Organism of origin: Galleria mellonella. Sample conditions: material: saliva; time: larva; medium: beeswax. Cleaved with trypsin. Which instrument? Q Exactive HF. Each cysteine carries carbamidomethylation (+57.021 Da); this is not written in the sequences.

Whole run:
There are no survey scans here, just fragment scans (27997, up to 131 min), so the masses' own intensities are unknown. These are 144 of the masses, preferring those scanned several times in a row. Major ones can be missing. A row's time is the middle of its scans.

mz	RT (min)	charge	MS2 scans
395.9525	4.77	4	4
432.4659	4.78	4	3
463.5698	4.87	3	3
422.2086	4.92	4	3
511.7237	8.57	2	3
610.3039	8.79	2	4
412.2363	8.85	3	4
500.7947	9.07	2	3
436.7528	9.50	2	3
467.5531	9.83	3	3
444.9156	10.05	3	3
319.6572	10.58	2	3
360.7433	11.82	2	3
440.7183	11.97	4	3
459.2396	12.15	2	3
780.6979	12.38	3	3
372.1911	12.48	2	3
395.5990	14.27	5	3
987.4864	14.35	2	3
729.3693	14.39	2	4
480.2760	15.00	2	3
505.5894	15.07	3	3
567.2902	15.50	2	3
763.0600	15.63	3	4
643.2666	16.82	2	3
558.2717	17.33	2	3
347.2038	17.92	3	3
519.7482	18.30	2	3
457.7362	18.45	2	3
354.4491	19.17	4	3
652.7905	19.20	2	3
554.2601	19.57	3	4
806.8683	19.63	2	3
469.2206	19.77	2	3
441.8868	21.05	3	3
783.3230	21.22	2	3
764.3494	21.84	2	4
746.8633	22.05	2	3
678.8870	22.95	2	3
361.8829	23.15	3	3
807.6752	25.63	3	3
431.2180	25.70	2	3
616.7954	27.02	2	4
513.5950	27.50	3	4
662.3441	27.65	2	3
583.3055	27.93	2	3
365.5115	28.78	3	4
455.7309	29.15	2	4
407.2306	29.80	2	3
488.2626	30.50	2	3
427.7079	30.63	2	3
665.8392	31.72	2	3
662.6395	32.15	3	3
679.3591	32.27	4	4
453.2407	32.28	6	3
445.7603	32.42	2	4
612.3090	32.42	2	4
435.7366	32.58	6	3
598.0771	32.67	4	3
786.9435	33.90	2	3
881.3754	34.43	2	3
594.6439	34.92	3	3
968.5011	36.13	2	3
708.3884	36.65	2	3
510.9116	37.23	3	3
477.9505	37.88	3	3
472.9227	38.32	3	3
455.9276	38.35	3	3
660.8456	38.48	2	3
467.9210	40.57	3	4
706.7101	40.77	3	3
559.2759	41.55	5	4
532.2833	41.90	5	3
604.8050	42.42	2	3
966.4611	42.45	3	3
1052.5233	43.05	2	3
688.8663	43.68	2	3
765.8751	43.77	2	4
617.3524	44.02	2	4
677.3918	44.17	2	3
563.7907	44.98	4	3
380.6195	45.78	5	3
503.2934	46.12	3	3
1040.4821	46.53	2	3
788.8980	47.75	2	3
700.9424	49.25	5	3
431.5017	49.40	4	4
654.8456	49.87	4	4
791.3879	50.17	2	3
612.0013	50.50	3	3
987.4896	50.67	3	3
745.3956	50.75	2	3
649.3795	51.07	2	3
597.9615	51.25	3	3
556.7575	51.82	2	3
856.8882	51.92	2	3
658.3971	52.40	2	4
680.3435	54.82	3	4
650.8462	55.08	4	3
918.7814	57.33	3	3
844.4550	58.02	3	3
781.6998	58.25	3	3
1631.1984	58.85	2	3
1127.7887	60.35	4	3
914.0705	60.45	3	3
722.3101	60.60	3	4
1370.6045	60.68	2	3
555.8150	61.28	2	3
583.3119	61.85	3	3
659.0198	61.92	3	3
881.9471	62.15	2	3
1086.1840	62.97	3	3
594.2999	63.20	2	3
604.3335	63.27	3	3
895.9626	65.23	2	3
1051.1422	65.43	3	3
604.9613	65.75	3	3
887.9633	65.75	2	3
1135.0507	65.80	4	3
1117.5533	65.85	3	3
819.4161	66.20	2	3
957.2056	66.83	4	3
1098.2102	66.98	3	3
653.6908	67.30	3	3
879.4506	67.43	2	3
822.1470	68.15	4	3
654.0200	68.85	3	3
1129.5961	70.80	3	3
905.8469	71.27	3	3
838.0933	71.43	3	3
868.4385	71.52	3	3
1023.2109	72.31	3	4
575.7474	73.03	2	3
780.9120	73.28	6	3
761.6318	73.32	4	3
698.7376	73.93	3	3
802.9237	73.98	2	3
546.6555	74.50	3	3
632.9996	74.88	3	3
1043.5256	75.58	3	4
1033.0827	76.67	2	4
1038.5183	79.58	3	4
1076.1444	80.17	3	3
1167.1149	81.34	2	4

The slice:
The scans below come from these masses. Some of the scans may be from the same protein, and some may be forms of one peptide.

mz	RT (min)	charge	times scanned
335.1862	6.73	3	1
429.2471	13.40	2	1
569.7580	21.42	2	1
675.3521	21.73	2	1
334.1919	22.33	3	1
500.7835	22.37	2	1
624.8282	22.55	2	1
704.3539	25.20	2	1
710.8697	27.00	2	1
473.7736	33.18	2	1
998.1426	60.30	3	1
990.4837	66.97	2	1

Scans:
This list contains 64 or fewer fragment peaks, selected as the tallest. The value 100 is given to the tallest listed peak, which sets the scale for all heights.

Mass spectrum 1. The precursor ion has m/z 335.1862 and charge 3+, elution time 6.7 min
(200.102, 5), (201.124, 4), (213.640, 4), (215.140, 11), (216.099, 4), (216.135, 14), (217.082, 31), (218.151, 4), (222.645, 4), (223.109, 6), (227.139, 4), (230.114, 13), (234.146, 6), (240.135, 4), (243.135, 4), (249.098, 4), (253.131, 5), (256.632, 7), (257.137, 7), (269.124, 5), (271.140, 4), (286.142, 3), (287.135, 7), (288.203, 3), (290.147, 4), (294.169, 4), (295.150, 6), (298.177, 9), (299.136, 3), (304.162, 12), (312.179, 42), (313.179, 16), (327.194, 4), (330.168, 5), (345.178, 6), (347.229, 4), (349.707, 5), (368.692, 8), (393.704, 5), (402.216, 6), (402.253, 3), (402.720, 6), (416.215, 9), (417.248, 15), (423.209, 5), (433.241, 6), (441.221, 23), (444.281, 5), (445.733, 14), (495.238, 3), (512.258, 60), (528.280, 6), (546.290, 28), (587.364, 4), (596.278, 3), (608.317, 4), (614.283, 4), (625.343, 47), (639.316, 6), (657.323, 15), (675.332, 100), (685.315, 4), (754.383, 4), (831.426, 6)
Possible peptides:
  LSKEEIER (98%)
Annotated peaks: [(201.124, "b2"), (287.135, "y2-17"), (304.162, "y2"), (345.178, "SKE internal"), (393.704, "y6-17^2+"), (402.216, "y6^2+"), (402.720, "y6^2+ iso1"), (417.248, "y3"), (445.733, "y7^2+"), (528.280, "y4-18"), (546.290, "y4"), (657.323, "y5-18"), (675.332, "y5")]
Likely co-fragmented peptide: YSELAEHR (3+), giving y2 312.179, y3 441.221, y4 512.258, y5 625.343, y6 754.383

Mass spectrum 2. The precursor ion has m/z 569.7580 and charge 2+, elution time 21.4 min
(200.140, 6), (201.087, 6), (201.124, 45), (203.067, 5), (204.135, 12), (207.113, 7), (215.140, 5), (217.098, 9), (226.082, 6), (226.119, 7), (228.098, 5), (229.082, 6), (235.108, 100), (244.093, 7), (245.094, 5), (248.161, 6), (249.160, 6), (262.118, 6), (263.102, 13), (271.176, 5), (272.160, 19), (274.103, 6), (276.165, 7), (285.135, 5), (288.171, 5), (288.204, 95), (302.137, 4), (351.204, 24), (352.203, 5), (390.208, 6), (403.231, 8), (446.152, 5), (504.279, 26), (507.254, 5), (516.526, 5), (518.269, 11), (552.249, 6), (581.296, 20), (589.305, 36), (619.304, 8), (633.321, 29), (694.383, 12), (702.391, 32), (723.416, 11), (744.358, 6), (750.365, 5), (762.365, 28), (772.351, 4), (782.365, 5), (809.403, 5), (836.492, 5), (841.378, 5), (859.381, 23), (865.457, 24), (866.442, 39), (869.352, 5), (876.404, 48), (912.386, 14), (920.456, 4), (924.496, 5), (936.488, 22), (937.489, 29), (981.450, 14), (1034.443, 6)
Possible peptides:
  DFNEETDIR (99%)
Annotated peaks: [(226.082, "NE-18 internal"), (235.108, "a2"), (244.093, "NE internal"), (245.094, "b2-18"), (262.118, "FN internal"), (263.102, "b2"), (271.176, "y2-17"), (288.204, "y2"), (403.231, "y3"), (504.279, "y4"), (633.321, "y5"), (744.358, "y6-18"), (762.365, "y6"), (859.381, "y7-17"), (876.404, "y7")]

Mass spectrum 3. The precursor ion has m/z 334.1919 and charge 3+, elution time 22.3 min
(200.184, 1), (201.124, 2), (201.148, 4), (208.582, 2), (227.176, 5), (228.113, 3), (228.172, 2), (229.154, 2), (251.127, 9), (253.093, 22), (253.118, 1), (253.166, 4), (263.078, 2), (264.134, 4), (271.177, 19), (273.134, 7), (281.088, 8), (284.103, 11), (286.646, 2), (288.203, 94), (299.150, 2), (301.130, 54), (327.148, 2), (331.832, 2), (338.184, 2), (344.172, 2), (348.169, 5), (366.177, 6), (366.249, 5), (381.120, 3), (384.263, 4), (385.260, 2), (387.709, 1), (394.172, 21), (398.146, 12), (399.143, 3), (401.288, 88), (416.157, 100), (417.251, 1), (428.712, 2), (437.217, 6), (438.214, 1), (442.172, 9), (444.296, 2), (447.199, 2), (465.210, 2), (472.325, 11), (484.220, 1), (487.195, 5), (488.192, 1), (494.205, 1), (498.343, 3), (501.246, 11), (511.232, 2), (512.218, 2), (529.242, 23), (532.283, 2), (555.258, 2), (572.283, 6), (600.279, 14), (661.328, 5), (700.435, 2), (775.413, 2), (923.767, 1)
Possible peptides:
  YHDLALLR (99%)
Annotated peaks: [(201.148, "y3^2+"), (208.582, "b3^2+"), (227.176, "LL internal"), (253.093, "HD internal"), (271.177, "y2-17"), (273.134, "a2"), (288.203, "y2"), (301.130, "b2"), (366.177, "HDL internal"), (384.263, "y3-17"), (398.146, "b3-18"), (401.288, "y3"), (416.157, "b3"), (437.217, "HDLA internal"), (472.325, "y4"), (501.246, "a4"), (511.232, "b4-18"), (529.242, "b4"), (572.283, "a5"), (600.279, "b5"), (700.435, "y6")]

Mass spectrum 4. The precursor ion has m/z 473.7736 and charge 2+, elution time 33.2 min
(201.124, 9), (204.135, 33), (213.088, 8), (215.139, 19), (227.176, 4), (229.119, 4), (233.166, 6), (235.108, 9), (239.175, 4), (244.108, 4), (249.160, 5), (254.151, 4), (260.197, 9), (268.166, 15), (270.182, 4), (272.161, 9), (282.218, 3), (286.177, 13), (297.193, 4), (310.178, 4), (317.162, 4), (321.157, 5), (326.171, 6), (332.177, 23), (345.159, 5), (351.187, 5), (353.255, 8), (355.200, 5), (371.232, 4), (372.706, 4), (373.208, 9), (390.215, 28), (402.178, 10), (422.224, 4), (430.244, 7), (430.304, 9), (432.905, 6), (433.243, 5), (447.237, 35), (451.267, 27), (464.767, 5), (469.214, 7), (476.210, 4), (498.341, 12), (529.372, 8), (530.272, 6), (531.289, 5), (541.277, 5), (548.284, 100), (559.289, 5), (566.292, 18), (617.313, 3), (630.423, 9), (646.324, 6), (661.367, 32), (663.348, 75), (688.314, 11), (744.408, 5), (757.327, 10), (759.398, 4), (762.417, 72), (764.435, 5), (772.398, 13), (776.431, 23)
Possible peptides:
  ALTITGWGK (99%)
Annotated peaks: [(204.135, "y2"), (215.139, "LT internal"), (244.108, "GW internal"), (254.151, "ITG-18 internal"), (268.166, "b3-18"), (272.161, "ITG internal"), (286.177, "b3"), (345.159, "TGW internal"), (372.706, "y7-18^2+"), (373.208, "TITG internal"), (390.215, "y3"), (402.178, "TGWG internal"), (447.237, "y4"), (464.767, "prec-18^2+"), (530.272, "y5-18"), (548.284, "y5"), (661.367, "y6"), (744.408, "y7-18"), (762.417, "y7")]

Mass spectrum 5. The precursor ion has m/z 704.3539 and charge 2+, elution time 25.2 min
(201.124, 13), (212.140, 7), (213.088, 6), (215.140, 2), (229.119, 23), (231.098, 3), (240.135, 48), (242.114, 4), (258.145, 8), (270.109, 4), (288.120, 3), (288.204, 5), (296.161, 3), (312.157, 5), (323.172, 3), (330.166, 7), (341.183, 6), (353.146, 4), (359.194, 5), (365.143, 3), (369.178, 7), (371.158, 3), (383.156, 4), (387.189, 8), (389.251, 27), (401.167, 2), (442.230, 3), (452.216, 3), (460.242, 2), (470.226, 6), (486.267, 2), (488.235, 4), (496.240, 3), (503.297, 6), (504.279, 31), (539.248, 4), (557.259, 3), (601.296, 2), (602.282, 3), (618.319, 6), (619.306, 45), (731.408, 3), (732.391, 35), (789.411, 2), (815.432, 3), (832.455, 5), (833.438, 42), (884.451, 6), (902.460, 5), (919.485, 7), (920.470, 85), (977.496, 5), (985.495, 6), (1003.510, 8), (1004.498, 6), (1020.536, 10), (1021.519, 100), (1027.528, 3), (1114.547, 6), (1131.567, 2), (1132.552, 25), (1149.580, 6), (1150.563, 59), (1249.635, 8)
Possible peptides:
  GTVETSTIDN(+0.98)TIR (98%)
Annotated peaks: [(201.124, "TV internal"), (213.088, "ET-18 internal"), (215.140, "TI internal"), (229.119, "VE internal"), (231.098, "ET internal"), (240.135, "b3-18"), (258.145, "b3"), (288.204, "y2"), (312.157, "TVE-18 internal"), (330.166, "TVE internal"), (359.194, "a4"), (369.178, "b4-18"), (387.189, "b4"), (389.251, "y3"), (460.242, "a5"), (470.226, "b5-18"), (486.267, "y4-18"), (488.235, "b5"), (504.279, "y4"), (557.259, "b6-18"), (601.296, "y5-18"), (602.282, "y5-17"), (619.306, "y5"), (732.391, "y6"), (815.432, "y7-18"), (833.438, "y7"), (902.460, "y8-18"), (920.470, "y8"), (1003.510, "y9-18"), (1004.498, "y9-17"), (1021.519, "y9"), (1132.552, "y10-18"), (1150.563, "y10"), (1249.635, "y11")]

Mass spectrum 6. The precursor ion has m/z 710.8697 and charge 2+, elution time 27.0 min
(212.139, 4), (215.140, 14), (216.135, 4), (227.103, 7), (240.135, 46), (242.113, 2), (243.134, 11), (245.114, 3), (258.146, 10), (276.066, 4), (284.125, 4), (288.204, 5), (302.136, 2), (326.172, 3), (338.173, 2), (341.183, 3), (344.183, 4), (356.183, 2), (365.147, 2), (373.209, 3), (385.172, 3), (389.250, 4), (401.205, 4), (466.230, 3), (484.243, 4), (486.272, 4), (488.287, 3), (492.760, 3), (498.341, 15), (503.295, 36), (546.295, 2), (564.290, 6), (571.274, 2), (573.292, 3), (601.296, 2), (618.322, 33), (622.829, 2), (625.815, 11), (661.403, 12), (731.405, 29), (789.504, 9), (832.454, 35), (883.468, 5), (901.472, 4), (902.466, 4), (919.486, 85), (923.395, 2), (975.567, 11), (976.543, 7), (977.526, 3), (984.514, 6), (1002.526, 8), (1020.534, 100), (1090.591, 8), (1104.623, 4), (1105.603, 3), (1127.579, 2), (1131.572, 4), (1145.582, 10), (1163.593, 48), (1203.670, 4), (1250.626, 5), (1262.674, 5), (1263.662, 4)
Compared with scan 5, the neutral mass is about 13.03 Da heavier. Shared peaks include that scan's b3, y2 and y3. Shifted by that mass: that scan's y10 to 1163.593.
Possible peptides:
  GTVE(+14.02)TSTIDNTIR (90%)
Annotated peaks: [(215.140, "TI internal"), (227.103, "E(+14.02)T-18 internal"), (240.135, "b3-18"), (243.134, "VE(+14.02) internal"), (245.114, "E(+14.02)T internal"), (258.146, "b3"), (288.204, "y2"), (326.172, "TVE(+14.02)-18 internal"), (344.183, "TVE(+14.02) internal"), (373.209, "a4"), (389.250, "y3"), (401.205, "b4"), (484.243, "b5-18"), (486.272, "y4-17"), (503.295, "y4"), (571.274, "b6-18"), (573.292, "y10-18^2+"), (601.296, "y5-17"), (618.322, "y5"), (622.829, "y11-18^2+"), (731.405, "y6"), (832.454, "y7"), (901.472, "y8-18"), (902.466, "y8-17"), (919.486, "y8"), (1002.526, "y9-18"), (1020.534, "y9"), (1145.582, "y10-18"), (1163.593, "y10")]

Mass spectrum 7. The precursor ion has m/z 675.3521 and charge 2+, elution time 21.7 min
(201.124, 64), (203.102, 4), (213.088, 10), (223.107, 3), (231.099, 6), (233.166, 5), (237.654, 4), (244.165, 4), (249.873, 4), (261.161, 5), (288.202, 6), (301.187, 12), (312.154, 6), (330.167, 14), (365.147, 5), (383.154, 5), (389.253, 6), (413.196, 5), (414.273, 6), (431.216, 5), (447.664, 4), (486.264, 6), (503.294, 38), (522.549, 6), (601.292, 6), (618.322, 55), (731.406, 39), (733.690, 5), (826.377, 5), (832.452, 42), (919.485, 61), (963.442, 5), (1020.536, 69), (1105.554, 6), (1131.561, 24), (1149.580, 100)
Against scan 6, the neutral mass is about 71.04 Da lighter. Shared peaks include scan 6's y2, y3, y4, y5, y6, y7, y8 and y9. Shifted by that mass: that scan's b4 to 330.167 (b3 here).
Possible peptides:
  TVETSTIDNTIR (99%)
Annotated peaks: [(201.124, "b2"), (203.102, "ET-28 internal"), (213.088, "ET-18 internal"), (231.099, "ET internal"), (288.202, "y2"), (312.154, "b3-18"), (330.167, "b3"), (389.253, "y3"), (431.216, "b4"), (486.264, "y4-17"), (503.294, "y4"), (618.322, "y5"), (731.406, "y6"), (832.452, "y7"), (919.485, "y8"), (1020.536, "y9"), (1131.561, "y10-18"), (1149.580, "y10")]

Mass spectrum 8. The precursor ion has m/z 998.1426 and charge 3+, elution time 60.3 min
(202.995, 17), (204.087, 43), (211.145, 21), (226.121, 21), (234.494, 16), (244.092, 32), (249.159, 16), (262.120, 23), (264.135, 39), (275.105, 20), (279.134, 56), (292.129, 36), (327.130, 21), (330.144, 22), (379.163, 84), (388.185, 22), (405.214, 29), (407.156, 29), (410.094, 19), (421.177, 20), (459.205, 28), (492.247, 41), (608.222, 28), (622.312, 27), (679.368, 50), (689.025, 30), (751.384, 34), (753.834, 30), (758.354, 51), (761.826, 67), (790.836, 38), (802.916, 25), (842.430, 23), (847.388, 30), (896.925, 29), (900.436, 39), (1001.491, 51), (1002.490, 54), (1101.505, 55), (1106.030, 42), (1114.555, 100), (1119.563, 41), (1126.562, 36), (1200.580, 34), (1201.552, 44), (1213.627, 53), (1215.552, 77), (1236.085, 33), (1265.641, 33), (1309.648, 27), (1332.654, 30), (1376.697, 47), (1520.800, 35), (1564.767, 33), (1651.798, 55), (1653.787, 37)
Possible peptides:
  GEGYIFDCGGALVSSTYVITAAHCVNTK via the M+2 peak (90%)
Annotated peaks: [(244.092, "b3"), (379.163, "a4"), (407.156, "b4"), (492.247, "y9-18^2+"), (758.354, "y6"), (900.436, "y8"), (1001.491, "y9"), (1002.490, "y9 iso1"), (1114.555, "y10"), (1213.627, "y11"), (1236.085, "y23^2+"), (1376.697, "y12"), (1564.767, "y14"), (1651.798, "y15")]

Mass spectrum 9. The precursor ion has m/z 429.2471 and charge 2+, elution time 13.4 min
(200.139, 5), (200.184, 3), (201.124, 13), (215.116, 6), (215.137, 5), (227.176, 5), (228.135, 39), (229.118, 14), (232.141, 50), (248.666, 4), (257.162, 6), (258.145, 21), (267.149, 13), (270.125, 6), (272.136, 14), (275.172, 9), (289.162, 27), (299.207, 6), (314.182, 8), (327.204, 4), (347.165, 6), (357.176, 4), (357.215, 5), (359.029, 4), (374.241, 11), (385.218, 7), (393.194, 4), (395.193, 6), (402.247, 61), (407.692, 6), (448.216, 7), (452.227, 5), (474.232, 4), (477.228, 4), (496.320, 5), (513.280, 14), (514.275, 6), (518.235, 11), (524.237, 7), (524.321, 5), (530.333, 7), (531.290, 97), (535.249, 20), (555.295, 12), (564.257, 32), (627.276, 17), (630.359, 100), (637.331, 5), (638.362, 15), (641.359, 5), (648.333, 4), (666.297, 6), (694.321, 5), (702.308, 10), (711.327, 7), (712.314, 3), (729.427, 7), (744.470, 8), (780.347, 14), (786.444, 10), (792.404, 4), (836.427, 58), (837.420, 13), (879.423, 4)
Possible peptides:
  AGVVEIGGR (99%)
Annotated peaks: [(200.139, "a3"), (201.124, "VE-28 internal"), (215.116, "y2-17"), (228.135, "b3"), (229.118, "VE internal"), (232.141, "y2"), (272.136, "y3-17"), (289.162, "y3"), (299.207, "a4"), (327.204, "b4"), (357.176, "EIGG internal"), (385.218, "y4-17"), (402.247, "y4"), (513.280, "y5-18"), (531.290, "y5"), (630.359, "y6"), (729.427, "y7"), (786.444, "y8")]

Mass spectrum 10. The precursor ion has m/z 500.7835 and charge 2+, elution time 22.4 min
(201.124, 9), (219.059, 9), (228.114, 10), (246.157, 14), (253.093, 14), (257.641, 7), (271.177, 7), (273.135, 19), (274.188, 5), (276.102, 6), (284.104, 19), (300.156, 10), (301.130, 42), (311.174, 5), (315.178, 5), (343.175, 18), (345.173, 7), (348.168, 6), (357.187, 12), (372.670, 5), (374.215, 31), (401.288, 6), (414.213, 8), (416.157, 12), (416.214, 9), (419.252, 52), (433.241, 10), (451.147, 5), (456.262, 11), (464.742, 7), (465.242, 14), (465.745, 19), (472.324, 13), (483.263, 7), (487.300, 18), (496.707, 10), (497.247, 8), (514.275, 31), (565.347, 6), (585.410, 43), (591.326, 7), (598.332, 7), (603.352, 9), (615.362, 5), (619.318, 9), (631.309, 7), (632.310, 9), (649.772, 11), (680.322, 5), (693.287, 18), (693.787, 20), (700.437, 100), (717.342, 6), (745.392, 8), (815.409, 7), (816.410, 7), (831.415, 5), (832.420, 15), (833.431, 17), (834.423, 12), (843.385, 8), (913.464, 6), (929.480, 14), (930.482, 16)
The same neutral mass as scan 3, at another charge and at about the same time. Shared peaks include that scan's b2, b3, y3, y4 and y6.
Possible peptides:
  YHDLALLR (99%)
Annotated peaks: [(271.177, "y2-17"), (273.135, "a2"), (300.156, "DLA internal"), (301.130, "b2"), (357.187, "b6^2+"), (401.288, "y3"), (416.157, "b3"), (419.252, "y7^2+"), (472.324, "y4"), (585.410, "y5"), (700.437, "y6")]

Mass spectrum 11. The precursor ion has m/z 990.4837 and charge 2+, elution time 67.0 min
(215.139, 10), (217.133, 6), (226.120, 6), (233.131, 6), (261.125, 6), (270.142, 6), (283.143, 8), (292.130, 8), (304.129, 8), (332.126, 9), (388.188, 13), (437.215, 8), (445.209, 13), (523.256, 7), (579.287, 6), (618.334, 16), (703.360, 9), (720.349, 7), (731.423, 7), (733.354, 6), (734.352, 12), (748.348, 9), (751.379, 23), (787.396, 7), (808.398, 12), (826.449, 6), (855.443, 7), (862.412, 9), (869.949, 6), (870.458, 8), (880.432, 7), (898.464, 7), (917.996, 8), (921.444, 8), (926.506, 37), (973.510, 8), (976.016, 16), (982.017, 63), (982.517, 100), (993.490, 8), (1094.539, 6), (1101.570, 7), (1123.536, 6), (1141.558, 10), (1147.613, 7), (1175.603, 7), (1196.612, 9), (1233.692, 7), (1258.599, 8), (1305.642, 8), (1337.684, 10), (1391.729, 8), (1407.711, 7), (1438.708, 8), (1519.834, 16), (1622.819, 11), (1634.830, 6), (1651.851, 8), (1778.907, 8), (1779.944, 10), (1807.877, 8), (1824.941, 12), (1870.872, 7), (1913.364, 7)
Possible peptides: unknown

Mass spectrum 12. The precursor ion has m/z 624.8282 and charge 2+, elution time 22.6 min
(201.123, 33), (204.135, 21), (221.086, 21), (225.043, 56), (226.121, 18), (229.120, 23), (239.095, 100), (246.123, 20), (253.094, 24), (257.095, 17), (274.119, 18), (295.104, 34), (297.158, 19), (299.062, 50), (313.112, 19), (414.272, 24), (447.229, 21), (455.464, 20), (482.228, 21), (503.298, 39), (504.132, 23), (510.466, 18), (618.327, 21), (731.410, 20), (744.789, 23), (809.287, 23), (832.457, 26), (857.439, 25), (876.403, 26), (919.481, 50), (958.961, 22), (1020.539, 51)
Relative to scan 7, this peptide measures about 101.05 Da lighter. Recurring here: scan 7's y4, y5, y6, y7 and y9. Shifted by that mass: scan 7's b3 to 229.120 (b2 here).
Possible peptides:
  VETSTIDNTIR (99%)
Annotated peaks: [(201.123, "a2"), (229.120, "b2"), (503.298, "y4"), (618.327, "y5"), (731.410, "y6"), (832.457, "y7"), (1020.539, "y9")]

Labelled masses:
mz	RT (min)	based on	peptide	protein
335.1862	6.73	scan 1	LSKEEIER	Heat shock 70 kDa protein cognate 4 (A0A6J1X5C5)
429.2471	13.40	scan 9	AGVVEIGGR	Serine protease Hayan-like (A0A6J1X6G2)
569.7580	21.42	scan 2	DFNEETDIR	Serine protease Hayan-like (A0A6J1X6G2)
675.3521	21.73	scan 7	TVETSTIDNTIR	Acidic juvenile hormone-suppressible protein 1 (A0ABM3N002)
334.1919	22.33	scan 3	YHDLALLR	Serine protease Hayan-like (A0A6J1X6G2)
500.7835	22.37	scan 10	YHDLALLR	Serine protease Hayan-like (A0A6J1X6G2)
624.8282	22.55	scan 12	VETSTIDNTIR	Acidic juvenile hormone-suppressible protein 1 (A0ABM3N002)
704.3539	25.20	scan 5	GTVETSTIDN(+0.98)TIR	Acidic juvenile hormone-suppressible protein 1 (A0ABM3N002)
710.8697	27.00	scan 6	GTVE(+14.02)TSTIDNTIR	Acidic juvenile hormone-suppressible protein 1 (A0ABM3N002)
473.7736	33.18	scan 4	ALTITGWGK	Serine protease Hayan-like (A0A6J1X6G2)
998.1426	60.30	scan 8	GEGYIFDCGGALVSSTYVITAAHCVNTK via the M+2 peak	Serine protease Hayan-like (A0A6J1X6G2)
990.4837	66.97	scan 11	unknown	-

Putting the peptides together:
- Scans 2, 3, 4, 8, 9 and 10: 5 peptides of Serine protease Hayan-like (LOC113520642, A0A6J1X6G2). These scans cover residues 133-160, 170-187, 203-210 and 236-244 of its 354 residues.
- Scans 5, 6, 7 and 12: 3 peptides of Acidic juvenile hormone-suppressible protein 1 (LOC113516266, A0ABM3N002). These scans cover residues 646-658 of its 706 residues.